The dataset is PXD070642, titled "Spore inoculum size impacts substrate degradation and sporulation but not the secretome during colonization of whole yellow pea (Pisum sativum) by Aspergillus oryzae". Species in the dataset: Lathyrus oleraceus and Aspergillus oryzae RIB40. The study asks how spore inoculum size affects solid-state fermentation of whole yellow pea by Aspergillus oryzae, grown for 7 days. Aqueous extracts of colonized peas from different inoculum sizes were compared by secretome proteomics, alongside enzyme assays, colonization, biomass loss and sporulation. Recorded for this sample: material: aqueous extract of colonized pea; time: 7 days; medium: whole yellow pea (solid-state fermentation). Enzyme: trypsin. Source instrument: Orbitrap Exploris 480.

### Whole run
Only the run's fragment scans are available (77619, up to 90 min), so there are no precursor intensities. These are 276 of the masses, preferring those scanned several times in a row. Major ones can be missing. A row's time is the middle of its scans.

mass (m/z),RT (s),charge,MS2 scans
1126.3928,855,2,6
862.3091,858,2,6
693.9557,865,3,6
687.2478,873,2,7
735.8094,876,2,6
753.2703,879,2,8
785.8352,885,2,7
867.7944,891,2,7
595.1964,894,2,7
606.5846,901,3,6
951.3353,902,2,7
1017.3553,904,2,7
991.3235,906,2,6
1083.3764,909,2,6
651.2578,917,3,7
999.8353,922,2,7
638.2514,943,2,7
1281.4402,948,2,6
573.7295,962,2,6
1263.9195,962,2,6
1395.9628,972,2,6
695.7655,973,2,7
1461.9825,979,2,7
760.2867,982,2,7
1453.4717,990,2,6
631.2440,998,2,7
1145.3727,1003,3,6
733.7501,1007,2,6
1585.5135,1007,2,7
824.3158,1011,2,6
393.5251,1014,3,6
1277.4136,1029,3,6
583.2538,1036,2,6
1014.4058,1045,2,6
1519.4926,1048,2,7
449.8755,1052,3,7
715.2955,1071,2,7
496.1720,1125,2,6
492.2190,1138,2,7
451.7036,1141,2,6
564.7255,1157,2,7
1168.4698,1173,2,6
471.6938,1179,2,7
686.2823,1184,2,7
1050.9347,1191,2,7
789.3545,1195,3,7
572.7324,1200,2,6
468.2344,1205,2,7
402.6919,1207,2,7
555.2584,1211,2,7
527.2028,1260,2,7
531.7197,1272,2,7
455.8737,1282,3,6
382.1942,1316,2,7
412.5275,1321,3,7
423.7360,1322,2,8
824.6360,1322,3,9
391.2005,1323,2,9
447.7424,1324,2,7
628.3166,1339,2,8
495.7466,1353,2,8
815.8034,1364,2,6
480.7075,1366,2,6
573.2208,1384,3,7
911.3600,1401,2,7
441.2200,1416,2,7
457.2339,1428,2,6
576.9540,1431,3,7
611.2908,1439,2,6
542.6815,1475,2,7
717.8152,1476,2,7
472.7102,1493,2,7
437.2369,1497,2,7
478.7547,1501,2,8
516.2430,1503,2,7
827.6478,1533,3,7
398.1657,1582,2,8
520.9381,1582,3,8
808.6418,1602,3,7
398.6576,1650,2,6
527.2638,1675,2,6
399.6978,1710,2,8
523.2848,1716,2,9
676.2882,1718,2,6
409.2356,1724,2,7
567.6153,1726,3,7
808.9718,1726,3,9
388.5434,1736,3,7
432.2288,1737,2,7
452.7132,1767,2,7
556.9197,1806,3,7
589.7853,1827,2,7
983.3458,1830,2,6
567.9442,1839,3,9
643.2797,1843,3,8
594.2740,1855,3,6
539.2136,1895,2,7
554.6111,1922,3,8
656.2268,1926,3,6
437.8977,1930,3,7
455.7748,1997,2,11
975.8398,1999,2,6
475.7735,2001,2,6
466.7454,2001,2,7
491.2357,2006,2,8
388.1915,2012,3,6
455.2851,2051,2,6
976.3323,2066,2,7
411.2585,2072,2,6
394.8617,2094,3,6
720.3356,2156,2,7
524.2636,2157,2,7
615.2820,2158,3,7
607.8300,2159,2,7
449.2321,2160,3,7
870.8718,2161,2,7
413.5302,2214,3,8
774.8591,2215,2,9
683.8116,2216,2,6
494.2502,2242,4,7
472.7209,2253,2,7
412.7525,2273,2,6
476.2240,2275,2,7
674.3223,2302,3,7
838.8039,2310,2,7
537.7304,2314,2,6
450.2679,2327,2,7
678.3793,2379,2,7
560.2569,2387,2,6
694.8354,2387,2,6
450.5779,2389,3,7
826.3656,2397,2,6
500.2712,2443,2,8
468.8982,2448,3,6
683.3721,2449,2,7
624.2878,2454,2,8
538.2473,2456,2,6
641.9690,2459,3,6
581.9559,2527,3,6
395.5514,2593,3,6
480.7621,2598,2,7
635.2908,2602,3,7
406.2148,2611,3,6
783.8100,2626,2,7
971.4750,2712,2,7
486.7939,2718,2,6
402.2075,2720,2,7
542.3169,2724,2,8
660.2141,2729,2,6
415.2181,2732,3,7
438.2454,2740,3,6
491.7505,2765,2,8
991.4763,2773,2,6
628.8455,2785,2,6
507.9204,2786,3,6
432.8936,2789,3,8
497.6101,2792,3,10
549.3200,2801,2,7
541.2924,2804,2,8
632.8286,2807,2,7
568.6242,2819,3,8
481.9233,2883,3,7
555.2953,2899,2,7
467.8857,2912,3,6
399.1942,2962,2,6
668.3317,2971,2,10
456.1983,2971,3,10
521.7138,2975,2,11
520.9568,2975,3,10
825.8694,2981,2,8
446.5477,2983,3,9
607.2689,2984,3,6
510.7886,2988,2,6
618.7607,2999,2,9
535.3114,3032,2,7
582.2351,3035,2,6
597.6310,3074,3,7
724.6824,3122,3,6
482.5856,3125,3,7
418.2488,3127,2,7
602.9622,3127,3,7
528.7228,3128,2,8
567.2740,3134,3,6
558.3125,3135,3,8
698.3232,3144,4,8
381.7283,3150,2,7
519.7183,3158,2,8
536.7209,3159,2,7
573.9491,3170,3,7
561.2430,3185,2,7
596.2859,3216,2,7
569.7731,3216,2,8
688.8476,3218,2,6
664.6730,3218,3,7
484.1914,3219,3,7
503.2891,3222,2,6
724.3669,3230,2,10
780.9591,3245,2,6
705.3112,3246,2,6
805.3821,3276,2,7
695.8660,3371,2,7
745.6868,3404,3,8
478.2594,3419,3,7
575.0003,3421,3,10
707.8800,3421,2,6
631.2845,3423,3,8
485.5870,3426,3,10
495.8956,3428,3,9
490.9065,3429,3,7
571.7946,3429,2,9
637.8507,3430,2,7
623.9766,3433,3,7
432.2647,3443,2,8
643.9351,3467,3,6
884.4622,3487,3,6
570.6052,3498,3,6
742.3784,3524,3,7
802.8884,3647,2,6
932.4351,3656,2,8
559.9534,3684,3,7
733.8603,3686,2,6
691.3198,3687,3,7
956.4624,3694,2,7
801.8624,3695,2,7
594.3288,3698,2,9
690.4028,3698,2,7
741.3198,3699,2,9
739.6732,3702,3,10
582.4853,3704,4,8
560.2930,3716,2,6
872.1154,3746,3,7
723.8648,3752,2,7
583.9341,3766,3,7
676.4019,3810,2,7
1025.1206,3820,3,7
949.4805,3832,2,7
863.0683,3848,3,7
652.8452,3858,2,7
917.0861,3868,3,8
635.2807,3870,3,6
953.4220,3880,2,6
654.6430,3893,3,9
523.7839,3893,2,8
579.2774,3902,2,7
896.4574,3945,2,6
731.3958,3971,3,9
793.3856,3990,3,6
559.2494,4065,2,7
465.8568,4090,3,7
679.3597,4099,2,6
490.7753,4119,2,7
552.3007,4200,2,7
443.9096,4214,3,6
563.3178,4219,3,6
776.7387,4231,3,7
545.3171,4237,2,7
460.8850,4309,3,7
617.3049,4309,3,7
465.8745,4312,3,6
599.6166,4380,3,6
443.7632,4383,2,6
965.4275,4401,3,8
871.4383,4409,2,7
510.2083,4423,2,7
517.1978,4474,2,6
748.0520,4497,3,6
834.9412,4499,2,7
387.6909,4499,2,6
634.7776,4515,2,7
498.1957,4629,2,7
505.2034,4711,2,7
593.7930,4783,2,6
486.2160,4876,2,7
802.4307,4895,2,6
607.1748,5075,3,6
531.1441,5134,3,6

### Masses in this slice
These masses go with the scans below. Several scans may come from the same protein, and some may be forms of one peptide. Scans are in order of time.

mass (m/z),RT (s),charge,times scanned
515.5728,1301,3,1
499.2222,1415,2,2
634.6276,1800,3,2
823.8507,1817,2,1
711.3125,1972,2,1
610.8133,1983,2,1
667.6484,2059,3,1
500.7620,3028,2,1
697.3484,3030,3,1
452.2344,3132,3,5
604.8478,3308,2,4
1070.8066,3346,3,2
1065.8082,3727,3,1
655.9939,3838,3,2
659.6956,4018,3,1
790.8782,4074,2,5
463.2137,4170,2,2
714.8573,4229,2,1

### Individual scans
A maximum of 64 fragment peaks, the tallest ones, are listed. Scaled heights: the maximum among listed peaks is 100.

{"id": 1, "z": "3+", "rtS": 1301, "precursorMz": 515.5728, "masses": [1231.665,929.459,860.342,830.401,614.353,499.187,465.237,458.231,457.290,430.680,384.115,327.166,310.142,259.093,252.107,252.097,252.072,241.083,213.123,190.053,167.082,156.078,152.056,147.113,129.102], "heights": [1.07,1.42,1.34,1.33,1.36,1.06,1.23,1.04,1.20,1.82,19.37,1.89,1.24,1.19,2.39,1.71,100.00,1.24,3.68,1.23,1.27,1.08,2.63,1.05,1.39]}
Call: EEEEVVEDEPGKR, probability 0.90
From: Cupin type-1 domain-containing protein (KIW84_032049, A0A9D4XTC5, Pisum sativum)
Annotated peaks: b2-H2O at 241.083 | b2 at 259.093 | y4 at 457.290 | y8(2+) at 465.237 | y7 at 830.401 | y8 at 929.459

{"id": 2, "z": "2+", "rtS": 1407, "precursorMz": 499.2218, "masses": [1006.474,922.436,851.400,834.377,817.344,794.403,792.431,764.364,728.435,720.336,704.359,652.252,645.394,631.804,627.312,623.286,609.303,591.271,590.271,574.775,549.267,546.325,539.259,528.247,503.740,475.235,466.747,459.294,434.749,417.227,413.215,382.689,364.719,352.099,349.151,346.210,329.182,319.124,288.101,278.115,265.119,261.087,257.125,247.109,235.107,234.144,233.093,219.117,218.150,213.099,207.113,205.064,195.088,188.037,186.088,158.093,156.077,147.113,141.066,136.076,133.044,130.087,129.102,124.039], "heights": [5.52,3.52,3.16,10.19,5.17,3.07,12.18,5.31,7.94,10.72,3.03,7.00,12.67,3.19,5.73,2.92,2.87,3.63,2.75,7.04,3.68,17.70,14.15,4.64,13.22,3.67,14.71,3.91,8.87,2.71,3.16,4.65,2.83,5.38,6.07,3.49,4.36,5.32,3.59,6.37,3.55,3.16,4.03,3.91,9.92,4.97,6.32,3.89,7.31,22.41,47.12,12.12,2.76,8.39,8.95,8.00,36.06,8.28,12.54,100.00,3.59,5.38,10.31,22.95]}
Call: YNGNWESK, probability 0.98
From: DNA, SC012 (AO090012000067, Q2UDR2)
Annotated peaks: y1-H2O at 129.102 | y1-NH3 at 130.087 | imm. Y at 136.076 | y1 at 147.113 | y2 at 234.144 | b2-NH3 at 261.087 | b2 at 278.115 | y4 at 549.267 | y6 at 720.336 | y7-NH3 at 817.344 | y7 at 834.377

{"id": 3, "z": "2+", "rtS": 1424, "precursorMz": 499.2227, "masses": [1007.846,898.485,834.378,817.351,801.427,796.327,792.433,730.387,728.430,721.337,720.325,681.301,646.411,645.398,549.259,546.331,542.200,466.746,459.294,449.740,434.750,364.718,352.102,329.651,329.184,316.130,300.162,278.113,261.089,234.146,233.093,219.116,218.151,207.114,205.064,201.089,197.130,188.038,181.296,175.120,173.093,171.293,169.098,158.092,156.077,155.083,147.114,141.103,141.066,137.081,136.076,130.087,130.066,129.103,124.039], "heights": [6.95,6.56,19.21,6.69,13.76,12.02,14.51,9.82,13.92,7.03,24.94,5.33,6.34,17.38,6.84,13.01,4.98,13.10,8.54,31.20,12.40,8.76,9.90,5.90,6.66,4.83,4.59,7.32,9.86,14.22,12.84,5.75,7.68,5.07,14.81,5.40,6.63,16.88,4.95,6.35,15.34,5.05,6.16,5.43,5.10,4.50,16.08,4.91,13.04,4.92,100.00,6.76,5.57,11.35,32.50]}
The same precursor as scan 2 and at about the same time. Shared peaks include scan 2's b2, y1, y2, y4, y6 and y7.
Call: YNGNWESK, probability 0.98
From: DNA, SC012 (AO090012000067, Q2UDR2)
Annotated peaks: y1-H2O at 129.103 | y1-NH3 at 130.087 | imm. Y at 136.076 | imm. Y+i at 137.081 | y1 at 147.114 | y2 at 234.146 | b2-NH3 at 261.089 | b2 at 278.113 | y4 at 549.259 | y6 at 720.325 | y7-NH3 at 817.351 | y7 at 834.378

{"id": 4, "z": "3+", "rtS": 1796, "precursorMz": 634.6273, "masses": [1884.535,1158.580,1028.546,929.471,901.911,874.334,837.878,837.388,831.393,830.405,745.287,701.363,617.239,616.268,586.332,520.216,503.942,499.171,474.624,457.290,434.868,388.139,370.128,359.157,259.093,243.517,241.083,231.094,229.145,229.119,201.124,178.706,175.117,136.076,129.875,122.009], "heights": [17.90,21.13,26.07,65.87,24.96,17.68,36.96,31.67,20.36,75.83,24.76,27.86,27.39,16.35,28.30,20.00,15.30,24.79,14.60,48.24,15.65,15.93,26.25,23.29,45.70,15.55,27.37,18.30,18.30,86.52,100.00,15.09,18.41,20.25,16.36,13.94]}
Relative to scan 1, the neutral mass is about 357.16 Da heavier. Shared peaks include scan 1's y4, y7 and y8.
Call: VEEEEEEVVEDEPGKR, probability 0.99
From: Cupin type-1 domain-containing protein (KIW84_032049, A0A9D4XTC5, Pisum sativum)
Annotated peaks: y1 at 175.117 | a2 at 201.124 | b2 at 229.119 | y4(2+) at 229.145 | int(EE-H2O) at 241.083 | int(EE) at 259.093 | int(EEE-H2O) at 370.128 | int(EEE) at 388.139 | y4 at 457.290 | y5 at 586.332 | y6 at 701.363 | b6 at 745.287 | y7 at 830.405 | y14(2+) at 837.388 | b7 at 874.334 | y15(2+) at 901.911 | y8 at 929.471 | y9 at 1028.546

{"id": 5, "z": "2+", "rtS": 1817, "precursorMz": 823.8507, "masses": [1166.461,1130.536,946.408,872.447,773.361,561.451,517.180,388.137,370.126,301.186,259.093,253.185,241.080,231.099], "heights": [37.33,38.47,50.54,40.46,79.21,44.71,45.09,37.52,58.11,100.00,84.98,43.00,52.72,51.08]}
Call: EEEEEEVVEDEPGK, probability 0.90
From: Cupin type-1 domain-containing protein (KIW84_032049, A0A9D4XTC5, Pisum sativum)
Annotated peaks: a2 at 231.099 | b2-H2O at 241.080 | b2 at 259.093 | y3 at 301.186 | b3-H2O at 370.126 | b3 at 388.137 | b4 at 517.180 | y7 at 773.361 | y8 at 872.447 | y10 at 1130.536

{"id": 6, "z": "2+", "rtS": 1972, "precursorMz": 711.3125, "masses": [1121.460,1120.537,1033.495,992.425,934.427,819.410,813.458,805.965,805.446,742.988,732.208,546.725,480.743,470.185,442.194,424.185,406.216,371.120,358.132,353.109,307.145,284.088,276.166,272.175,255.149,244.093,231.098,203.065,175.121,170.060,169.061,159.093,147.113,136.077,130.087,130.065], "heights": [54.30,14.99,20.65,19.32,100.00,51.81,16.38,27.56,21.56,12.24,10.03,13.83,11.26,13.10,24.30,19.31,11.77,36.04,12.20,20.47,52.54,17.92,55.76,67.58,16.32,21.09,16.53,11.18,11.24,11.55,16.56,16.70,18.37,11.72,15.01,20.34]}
Call: EGDSVDGQDLVC(+57.02)K, probability 0.99
From: Pyruvate carboxylase (AO090023000801, Q2UGL1)
Annotated peaks: y1-NH3 at 130.087 | y1 at 147.113 | b2-H2O at 169.061 | int(QD) at 244.093 | b3-H2O at 284.088 | y2 at 307.145 | b4-H2O at 371.120 | y3 at 406.216 | b5-H2O at 470.185 | y7 at 819.410 | y8 at 934.427 | y9 at 1033.495 | y10 at 1120.537

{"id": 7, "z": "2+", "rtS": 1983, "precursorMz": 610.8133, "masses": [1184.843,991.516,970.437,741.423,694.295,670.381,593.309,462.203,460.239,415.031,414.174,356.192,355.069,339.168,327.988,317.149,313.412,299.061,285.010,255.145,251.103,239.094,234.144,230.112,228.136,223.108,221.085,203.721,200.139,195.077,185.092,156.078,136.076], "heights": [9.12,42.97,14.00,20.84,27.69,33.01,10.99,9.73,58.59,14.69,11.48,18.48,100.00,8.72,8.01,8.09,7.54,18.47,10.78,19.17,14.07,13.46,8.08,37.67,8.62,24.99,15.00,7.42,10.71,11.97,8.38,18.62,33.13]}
Call: not identified

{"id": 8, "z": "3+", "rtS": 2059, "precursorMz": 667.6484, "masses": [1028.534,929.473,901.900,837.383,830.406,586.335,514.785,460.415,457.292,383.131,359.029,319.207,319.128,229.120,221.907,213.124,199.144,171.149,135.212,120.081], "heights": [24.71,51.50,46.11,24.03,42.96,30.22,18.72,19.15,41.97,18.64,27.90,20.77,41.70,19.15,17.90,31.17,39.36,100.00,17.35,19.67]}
Relative to scan 4, the neutral mass is about 99.06 Da heavier. Shared peaks include that scan's y4, y5, y7, y8, y9, y14(2+) and y15(2+).
Call: VVEEEEEEVVEDEPGKR, probability 0.90
From: Cupin type-1 domain-containing protein (KIW84_032049, A0A9D4XTC5, Pisum sativum)
Annotated peaks: a2 at 171.149 | b2 at 199.144 | int(VE) at 229.120 | y4 at 457.292 | y5 at 586.335 | y7 at 830.406 | y14(2+) at 837.383 | y15(2+) at 901.900 | y8 at 929.473 | y9 at 1028.534

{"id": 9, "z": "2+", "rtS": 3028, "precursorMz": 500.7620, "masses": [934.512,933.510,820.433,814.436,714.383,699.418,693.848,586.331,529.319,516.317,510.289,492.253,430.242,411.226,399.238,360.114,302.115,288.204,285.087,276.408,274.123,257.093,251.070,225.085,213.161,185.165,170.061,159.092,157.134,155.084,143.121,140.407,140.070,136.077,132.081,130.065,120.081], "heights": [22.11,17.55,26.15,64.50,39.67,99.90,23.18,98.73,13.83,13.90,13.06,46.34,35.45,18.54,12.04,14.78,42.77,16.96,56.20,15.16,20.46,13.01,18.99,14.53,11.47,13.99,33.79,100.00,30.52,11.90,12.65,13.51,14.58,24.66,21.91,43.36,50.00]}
Call: WDIGVTGPR, probability 0.99
From: DNA, SC102 (AO090102000089, Q2UB67)
Annotated peaks: imm. W at 159.092 | a2 at 274.123 | b2 at 302.115 | y4 at 430.242 | prec-NH3(2+) at 492.253 | y5 at 529.319 | y6 at 586.331 | y7 at 699.418 | y8 at 814.436

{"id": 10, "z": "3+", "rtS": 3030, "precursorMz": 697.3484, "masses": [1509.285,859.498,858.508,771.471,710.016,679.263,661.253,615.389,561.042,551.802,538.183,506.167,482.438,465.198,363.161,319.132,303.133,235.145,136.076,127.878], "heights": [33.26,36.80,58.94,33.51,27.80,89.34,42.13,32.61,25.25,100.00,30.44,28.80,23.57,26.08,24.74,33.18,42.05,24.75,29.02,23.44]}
Call: ADVGDSSQVGAPM(+15.99)SGVVVEIR as its M+1 isotope, probability 0.60
From: Pyruvate carboxylase (AO090023000801, Q2UGL1), if the peptide is right
Annotated peaks: y10(2+) at 551.802 | y5 at 615.389 | y7 at 771.471 | y8 at 858.508

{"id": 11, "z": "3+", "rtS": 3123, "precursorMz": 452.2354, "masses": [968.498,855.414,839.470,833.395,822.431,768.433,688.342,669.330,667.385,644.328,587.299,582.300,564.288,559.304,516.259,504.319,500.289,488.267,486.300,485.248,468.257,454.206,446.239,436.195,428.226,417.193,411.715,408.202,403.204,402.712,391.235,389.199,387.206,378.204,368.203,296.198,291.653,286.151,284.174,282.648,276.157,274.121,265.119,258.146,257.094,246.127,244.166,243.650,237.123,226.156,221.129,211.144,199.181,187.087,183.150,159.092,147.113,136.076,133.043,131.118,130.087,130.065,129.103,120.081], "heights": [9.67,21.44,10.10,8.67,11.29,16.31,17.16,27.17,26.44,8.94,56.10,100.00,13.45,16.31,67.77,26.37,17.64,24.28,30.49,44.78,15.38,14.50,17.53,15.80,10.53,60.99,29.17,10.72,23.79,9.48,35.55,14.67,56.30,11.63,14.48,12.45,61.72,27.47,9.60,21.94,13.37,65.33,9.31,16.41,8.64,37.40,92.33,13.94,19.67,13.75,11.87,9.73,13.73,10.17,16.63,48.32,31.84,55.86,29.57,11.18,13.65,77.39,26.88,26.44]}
Call: IC(+57.02)IIWSPGGSHK, probability 0.99
From: DNA, SC012 (AO090012000067, Q2UDR2)
Annotated peaks: y1-H2O at 129.103 | y1-NH3 at 130.087 | imm. C(cam) at 133.043 | y1 at 147.113 | imm. W at 159.092 | a2 at 246.127 | b2 at 274.121 | y6-H2O(2+) at 282.648 | y2 at 284.174 | y6(2+) at 291.653 | b3 at 387.206 | y4 at 428.226 | int(PGGSH) at 436.195 | prec-H2O(3+) at 446.239 | y5 at 485.248 | b4 at 500.289 | y6-H2O at 564.288 | y6 at 582.300 | y7 at 669.330 | y8 at 855.414 | y9 at 968.498

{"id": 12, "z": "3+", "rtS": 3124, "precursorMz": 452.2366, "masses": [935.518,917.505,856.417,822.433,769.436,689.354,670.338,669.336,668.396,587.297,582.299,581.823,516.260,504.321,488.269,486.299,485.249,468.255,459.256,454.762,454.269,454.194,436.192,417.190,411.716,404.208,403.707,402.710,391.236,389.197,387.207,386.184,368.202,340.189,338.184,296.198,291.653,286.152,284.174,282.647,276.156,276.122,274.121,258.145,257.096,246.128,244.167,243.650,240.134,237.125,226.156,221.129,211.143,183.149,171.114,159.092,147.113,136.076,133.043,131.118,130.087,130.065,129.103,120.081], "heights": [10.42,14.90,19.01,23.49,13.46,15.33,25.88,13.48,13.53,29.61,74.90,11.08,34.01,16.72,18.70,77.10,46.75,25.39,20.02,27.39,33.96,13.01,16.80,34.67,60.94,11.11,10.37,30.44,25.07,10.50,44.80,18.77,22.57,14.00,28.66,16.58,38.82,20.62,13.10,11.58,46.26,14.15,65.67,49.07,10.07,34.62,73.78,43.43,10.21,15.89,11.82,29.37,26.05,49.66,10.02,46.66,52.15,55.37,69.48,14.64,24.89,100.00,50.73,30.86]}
Same precursor as scan 11 and at about the same time. Shared peaks include that scan's b2, b3, y1, y2, y5, y6, y6(2+) and y7.
Call: IC(+57.02)IIWSPGGSHK, probability 0.99
From: DNA, SC012 (AO090012000067, Q2UDR2)
Annotated peaks: y1-H2O at 129.103 | y1-NH3 at 130.087 | imm. C(cam) at 133.043 | y1 at 147.113 | imm. W at 159.092 | a2 at 246.128 | b2 at 274.121 | y6-H2O(2+) at 282.647 | y2 at 284.174 | y6(2+) at 291.653 | b3 at 387.207 | int(PGGSH) at 436.192 | y5 at 485.249 | y6 at 582.299 | y7 at 669.336

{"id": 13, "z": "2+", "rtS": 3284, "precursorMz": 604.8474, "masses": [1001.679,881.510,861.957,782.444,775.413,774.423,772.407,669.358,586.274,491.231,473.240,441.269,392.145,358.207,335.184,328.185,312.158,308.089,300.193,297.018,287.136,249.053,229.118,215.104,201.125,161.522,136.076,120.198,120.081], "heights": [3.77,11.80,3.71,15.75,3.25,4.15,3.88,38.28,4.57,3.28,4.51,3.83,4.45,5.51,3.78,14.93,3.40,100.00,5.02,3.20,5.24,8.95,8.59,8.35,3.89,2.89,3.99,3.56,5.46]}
Call: VVEVAPAKDLPA, probability 0.35
From: Pyruvate carboxylase (AO090023000801, Q2UGL1), if the peptide is right
Annotated peaks: y3 at 300.193 | b3 at 328.185 | y8 at 782.444 | y9 at 881.510

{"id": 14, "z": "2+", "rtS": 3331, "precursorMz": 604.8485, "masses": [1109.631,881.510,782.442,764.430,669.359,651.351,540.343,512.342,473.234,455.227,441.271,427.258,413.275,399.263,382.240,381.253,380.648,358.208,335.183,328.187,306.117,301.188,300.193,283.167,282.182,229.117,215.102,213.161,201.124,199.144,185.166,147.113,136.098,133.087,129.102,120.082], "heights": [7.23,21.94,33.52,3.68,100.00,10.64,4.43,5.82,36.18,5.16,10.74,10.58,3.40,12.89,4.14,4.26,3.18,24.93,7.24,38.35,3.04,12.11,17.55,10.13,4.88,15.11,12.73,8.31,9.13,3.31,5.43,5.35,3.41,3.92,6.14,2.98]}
Call: VVEVAPAKDLPA, probability 0.55; or VVEVAPAKDPLA, probability 0.10
From: Pyruvate carboxylase (AO090023000801, Q2UGL1), if the peptide is right
Annotated peaks under the best match: b2 at 199.144 | y3-H2O at 282.182 | y3 at 300.193 | b3 at 328.187 | a4 at 399.263 | b4 at 427.258 | y8-H2O at 764.430 | y8 at 782.442 | y9 at 881.510 | y11 at 1109.631

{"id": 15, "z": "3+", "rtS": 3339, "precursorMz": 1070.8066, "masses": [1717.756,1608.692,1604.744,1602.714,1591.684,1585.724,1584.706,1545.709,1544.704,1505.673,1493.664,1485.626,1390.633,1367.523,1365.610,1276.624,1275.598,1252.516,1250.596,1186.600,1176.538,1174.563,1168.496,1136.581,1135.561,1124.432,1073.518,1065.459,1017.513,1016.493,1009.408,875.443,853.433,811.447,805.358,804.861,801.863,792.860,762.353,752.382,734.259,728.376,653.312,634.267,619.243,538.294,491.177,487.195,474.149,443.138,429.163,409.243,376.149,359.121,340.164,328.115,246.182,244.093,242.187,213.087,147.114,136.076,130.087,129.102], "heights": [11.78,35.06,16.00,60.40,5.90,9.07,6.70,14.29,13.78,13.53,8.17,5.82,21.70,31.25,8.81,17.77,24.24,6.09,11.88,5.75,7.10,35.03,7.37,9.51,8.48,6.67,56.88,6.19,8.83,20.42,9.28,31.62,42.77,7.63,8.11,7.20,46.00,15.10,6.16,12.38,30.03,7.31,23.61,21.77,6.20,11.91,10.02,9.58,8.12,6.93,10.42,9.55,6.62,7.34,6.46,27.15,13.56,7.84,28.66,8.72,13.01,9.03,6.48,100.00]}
Call: LKPNQM(+15.99)FPYDDQDPDDTTGYTVDEYVK, probability 0.99
From: DNA, SC012 (AO090012000067, Q2UDR2)
Annotated peaks: y1-H2O at 129.102 | y1-NH3 at 130.087 | imm. Y at 136.076 | y1 at 147.114 | int(DP) at 213.087 | b2 at 242.187 | int(DQ) at 244.093 | y2 at 246.182 | int(DPD) at 328.115 | int(PNQ) at 340.164 | int(DDQ) at 359.121 | int(PYD) at 376.149 | y3 at 409.243 | int(PDDT) at 429.163 | int(DPDD) at 443.138 | int(DDQD) at 474.149 | int(PNQM(+15.99)) at 487.195 | int(PYDD) at 491.177 | y4 at 538.294 | int(PNQM(+15.99)F) at 634.267 | y5 at 653.312 | b6 at 728.376 | int(PYDDQD) at 734.259 | y6 at 752.382 | y14-H2O(2+) at 792.860 | y14(2+) at 801.863 | b13(2+) at 804.861 | b13(2+)+i at 805.358 | b7-CH4SO at 811.447 | y7 at 853.433 | b7 at 875.443 | y8 at 1016.493 | y9 at 1073.518 | b9 at 1135.561 | y20(2+) at 1168.496 | y10 at 1174.563 | b10 at 1250.596 | y11 at 1275.598 | b11 at 1365.610 | y12 at 1390.633 | b12 at 1493.664 | y13 at 1505.673 | b13-CH4SO at 1544.704 | b13-CH4SO+i at 1545.709 | y14-H2O at 1584.706 | b13-NH3 at 1591.684 | y14 at 1602.714 | b13 at 1608.692 | y15 at 1717.756

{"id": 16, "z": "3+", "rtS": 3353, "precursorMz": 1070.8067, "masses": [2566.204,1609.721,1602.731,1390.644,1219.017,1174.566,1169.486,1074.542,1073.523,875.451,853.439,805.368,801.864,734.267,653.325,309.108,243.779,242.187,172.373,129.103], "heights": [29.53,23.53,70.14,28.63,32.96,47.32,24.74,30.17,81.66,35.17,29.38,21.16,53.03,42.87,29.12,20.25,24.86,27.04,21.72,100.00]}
The same precursor as scan 15 and at about the same time. Recurring here: that scan's b7, y5, y7, y9, y10, y12, y14 and y14(2+).
Call: LKPNQM(+15.99)FPYDDQDPDDTTGYTVDEYVK, probability 0.90
From: DNA, SC012 (AO090012000067, Q2UDR2)
Annotated peaks: y1-H2O at 129.103 | b2 at 242.187 | y5 at 653.325 | int(PYDDQD) at 734.267 | y14(2+) at 801.864 | y7 at 853.439 | b7 at 875.451 | y9 at 1073.523 | y10 at 1174.566 | y12 at 1390.644 | y14 at 1602.731

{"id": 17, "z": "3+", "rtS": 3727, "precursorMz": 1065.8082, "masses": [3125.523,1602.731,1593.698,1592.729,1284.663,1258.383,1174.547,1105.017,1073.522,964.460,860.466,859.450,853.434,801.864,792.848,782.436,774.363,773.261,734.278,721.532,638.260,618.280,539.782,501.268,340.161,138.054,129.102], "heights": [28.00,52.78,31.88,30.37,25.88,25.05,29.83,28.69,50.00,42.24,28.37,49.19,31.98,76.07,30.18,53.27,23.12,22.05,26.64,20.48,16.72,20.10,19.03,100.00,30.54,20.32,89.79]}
Call: LKPNQMFPYDDQDPDDTTGYTVDEYVK as its M+1 isotope, probability 0.55
From: DNA, SC012 (AO090012000067, Q2UDR2), if the peptide is right
Annotated peaks: y1-H2O at 129.102 | int(PNQ) at 340.161 | y14-H2O(2+) at 792.848 | y14(2+) at 801.864 | y7 at 853.434 | b7 at 859.450 | y9 at 1073.522 | y10 at 1174.547 | b13 at 1592.729 | y14 at 1602.731

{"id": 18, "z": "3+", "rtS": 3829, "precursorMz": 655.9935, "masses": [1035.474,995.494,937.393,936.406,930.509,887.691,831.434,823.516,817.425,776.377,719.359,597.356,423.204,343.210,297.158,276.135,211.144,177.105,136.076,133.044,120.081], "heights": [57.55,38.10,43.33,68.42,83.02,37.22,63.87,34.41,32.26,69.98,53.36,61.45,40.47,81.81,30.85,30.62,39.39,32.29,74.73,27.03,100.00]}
Call: LDREFGLVVC(+57.02)GFNDPAR as its M+1 isotope, probability 0.90
From: DNA, SC012 (AO090012000067, Q2UDR2)
Annotated peaks: imm. F at 120.081 | imm. C(cam) at 133.044 | y3 at 343.210 | y6 at 719.359 | y7 at 776.377 | b7 at 831.434 | b8 at 930.509 | y8 at 936.406 | y9 at 1035.474

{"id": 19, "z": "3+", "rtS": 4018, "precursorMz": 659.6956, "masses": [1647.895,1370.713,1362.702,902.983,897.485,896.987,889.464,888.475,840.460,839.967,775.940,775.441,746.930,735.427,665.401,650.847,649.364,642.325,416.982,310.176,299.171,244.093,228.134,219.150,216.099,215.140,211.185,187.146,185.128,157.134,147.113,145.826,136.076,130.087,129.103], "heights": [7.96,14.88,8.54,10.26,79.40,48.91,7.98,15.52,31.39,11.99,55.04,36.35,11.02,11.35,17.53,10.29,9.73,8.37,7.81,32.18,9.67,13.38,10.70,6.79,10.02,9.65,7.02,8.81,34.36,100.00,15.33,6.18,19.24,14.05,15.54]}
Call: no reliable match

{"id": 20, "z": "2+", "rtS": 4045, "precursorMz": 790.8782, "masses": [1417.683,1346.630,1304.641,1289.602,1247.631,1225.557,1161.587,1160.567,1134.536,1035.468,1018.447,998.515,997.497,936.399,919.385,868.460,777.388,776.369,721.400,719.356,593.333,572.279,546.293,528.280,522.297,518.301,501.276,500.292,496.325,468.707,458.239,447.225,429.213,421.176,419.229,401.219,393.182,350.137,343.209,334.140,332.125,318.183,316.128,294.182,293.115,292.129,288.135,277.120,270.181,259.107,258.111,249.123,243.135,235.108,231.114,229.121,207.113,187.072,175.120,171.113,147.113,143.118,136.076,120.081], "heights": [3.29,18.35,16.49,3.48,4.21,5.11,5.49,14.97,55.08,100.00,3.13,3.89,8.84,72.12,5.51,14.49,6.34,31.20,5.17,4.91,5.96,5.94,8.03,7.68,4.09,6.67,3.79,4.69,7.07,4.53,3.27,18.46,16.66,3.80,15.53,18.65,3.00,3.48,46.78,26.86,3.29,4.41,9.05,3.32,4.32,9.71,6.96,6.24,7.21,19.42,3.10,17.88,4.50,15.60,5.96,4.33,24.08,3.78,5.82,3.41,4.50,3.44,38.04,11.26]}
Call: EFGLVVC(+57.02)GFNDPAR, probability 0.99
From: DNA, SC012 (AO090012000067, Q2UDR2)
Annotated peaks: imm. F at 120.081 | int(GL-CO) at 143.118 | int(GL) at 171.113 | y1 at 175.120 | a2 at 249.123 | b2-H2O at 259.107 | int(GLV) at 270.181 | b2 at 277.120 | b3-H2O at 316.128 | int(FGL) at 318.183 | b3 at 334.140 | y3 at 343.209 | a4 at 419.229 | b4-H2O at 429.213 | b4 at 447.225 | y4 at 458.239 | y8(2+) at 468.707 | a5 at 518.301 | b5-H2O at 528.280 | b5 at 546.293 | y5 at 572.279 | y7 at 776.369 | y8 at 936.399 | y9-NH3 at 1018.447 | y9 at 1035.468 | y10 at 1134.536 | y11 at 1247.631 | y12 at 1304.641
Likely also present: YAGEYEFQADLFK/2 at m/z 790.87, with y1 at 147.113 | b2 at 235.108 | b3 at 292.129 | y2 at 294.182 | y5 at 593.333 | y7 at 868.460 | y8 at 997.497 | y9 at 1160.567 | y10 at 1289.602 | y11 at 1346.630

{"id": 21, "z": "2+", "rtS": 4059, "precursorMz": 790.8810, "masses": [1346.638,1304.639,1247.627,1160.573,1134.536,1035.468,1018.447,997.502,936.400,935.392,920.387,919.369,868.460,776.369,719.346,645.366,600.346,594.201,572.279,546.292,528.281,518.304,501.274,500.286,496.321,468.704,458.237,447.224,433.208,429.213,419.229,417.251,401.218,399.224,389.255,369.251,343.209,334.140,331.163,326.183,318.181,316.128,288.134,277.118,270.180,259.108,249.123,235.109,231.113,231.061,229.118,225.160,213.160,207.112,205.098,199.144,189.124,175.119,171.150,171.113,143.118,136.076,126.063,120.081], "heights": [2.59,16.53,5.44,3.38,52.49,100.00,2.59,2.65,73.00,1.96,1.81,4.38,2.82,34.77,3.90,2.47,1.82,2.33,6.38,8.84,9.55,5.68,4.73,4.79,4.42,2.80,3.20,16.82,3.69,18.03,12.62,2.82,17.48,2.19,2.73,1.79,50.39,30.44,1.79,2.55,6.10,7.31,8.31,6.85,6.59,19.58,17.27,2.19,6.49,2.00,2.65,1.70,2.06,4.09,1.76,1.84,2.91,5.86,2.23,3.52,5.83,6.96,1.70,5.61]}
Same precursor as scan 20 and at about the same time. The peaks in common include that scan's y5, y7, y8, y8(2+), y9, y10, y11 and y12.
Call: EFGLVVC(+57.02)GFNDPAR, probability 0.99
From: DNA, SC012 (AO090012000067, Q2UDR2)
Annotated peaks: imm. F at 120.081 | int(GL-CO) at 143.118 | int(GL) at 171.113 | int(VV-CO) at 171.150 | y1 at 175.119 | int(VV) at 199.144 | int(FG) at 205.098 | int(LV) at 213.160 | a2 at 249.123 | b2-H2O at 259.108 | int(GLV) at 270.180 | b2 at 277.118 | b3-H2O at 316.128 | int(FGL) at 318.181 | y3-NH3 at 326.183 | b3 at 334.140 | y3 at 343.209 | int(GLVV) at 369.251 | int(FGLV) at 417.251 | a4 at 419.229 | b4-H2O at 429.213 | b4 at 447.224 | y4 at 458.237 | y8(2+) at 468.704 | b5-H2O at 528.281 | b5 at 546.292 | y5 at 572.279 | b6 at 645.366 | y6 at 719.346 | y7 at 776.369 | y8-NH3 at 919.369 | y8 at 936.400 | y9-NH3 at 1018.447 | y9 at 1035.468 | y10 at 1134.536 | y11 at 1247.627 | y12 at 1304.639

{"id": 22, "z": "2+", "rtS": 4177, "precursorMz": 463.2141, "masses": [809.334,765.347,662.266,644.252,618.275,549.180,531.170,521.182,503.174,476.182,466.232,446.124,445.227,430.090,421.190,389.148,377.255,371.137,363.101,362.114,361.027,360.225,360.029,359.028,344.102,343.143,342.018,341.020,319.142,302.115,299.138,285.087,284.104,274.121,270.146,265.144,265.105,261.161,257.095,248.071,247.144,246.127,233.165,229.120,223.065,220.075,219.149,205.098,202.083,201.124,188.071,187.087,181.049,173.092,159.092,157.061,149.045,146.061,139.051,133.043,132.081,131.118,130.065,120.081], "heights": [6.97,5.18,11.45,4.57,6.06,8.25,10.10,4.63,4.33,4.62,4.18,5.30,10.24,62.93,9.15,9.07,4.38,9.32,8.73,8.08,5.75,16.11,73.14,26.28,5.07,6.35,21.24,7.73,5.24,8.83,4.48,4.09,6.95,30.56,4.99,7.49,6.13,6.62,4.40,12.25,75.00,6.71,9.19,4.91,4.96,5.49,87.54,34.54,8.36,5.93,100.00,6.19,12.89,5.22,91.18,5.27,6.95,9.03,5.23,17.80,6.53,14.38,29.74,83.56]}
Call: VFLC(+57.02)SNW, probability 0.90
From: DNA, SC012 (AO090012000067, Q2UDR2)
Annotated peaks: imm. F at 120.081 | imm. C(cam) at 133.043 | imm. W at 159.092 | y1-H2O at 187.087 | y1 at 205.098 | a2 at 219.149 | b2 at 247.144 | y2-NH3 at 302.115 | y2 at 319.142 | int(C(+57.02)SN-H2O) at 344.102 | b3 at 360.225 | int(C(+57.02)SN) at 362.114 | y3-NH3 at 389.148 | int(FLC(+57.02)) at 421.190 | y4-NH3 at 549.180 | y5-NH3 at 662.266 | y6-NH3 at 809.334

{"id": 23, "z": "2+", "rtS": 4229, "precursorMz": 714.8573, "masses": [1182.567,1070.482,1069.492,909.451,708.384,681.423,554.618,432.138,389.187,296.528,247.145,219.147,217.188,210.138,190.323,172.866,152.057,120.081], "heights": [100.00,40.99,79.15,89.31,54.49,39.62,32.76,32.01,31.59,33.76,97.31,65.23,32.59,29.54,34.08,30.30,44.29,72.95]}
Call: VFLC(+57.02)SNWAYLR, probability 0.90
From: DNA, SC012 (AO090012000067, Q2UDR2)
Annotated peaks: imm. F at 120.081 | a2 at 219.147 | b2 at 247.145 | y5 at 708.384 | y7 at 909.451 | y8 at 1069.492 | y9 at 1182.567

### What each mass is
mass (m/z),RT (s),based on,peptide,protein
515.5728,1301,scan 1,EEEEVVEDEPGKR,Cupin type-1 domain-containing protein (A0A9D4XTC5)
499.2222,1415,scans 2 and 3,YNGNWESK,"DNA, SC012 (Q2UDR2)"
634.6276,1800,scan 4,VEEEEEEVVEDEPGKR,Cupin type-1 domain-containing protein (A0A9D4XTC5)
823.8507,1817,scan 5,EEEEEEVVEDEPGK,Cupin type-1 domain-containing protein (A0A9D4XTC5)
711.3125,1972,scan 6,EGDSVDGQDLVC(+57.02)K,Pyruvate carboxylase (Q2UGL1)
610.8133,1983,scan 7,unknown,-
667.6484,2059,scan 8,VVEEEEEEVVEDEPGKR,Cupin type-1 domain-containing protein (A0A9D4XTC5)
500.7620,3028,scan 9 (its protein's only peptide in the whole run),WDIGVTGPR,"DNA, SC102 (Q2UB67) (rests on one peptide)"
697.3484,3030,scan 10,ADVGDSSQVGAPM(+15.99)SGVVVEIR as its M+1 isotope (uncertain),"Pyruvate carboxylase (Q2UGL1), if the peptide is right"
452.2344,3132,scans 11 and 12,IC(+57.02)IIWSPGGSHK,"DNA, SC012 (Q2UDR2)"
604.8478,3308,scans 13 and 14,VVEVAPAKDLPA (uncertain),"Pyruvate carboxylase (Q2UGL1), if the peptide is right"
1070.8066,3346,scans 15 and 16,LKPNQM(+15.99)FPYDDQDPDDTTGYTVDEYVK,"DNA, SC012 (Q2UDR2)"
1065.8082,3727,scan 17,LKPNQMFPYDDQDPDDTTGYTVDEYVK as its M+1 isotope (uncertain),"DNA, SC012 (Q2UDR2), if the peptide is right"
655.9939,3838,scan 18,LDREFGLVVC(+57.02)GFNDPAR as its M+1 isotope,"DNA, SC012 (Q2UDR2)"
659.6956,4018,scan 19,unknown,-
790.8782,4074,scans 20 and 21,EFGLVVC(+57.02)GFNDPAR,"DNA, SC012 (Q2UDR2)"
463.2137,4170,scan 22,VFLC(+57.02)SNW,"DNA, SC012 (Q2UDR2)"
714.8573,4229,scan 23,VFLC(+57.02)SNWAYLR,"DNA, SC012 (Q2UDR2)"

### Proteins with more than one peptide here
- Scans 1, 4, 5 and 8: 4 peptides of Cupin type-1 domain-containing protein (KIW84_032049, A0A9D4XTC5, Pisum sativum). These scans cover residues 282-298 of its 566 residues.
- Scans 2, 3, 11, 12, 15, 16, 18, 20, 21, 22 and 23: 7 peptides of DNA, SC012 (AO090012000067, Q2UDR2). These scans cover residues 19-29, 34-60, 62-90 and 99-106 of its 138 residues. Scan 17 may belong here too.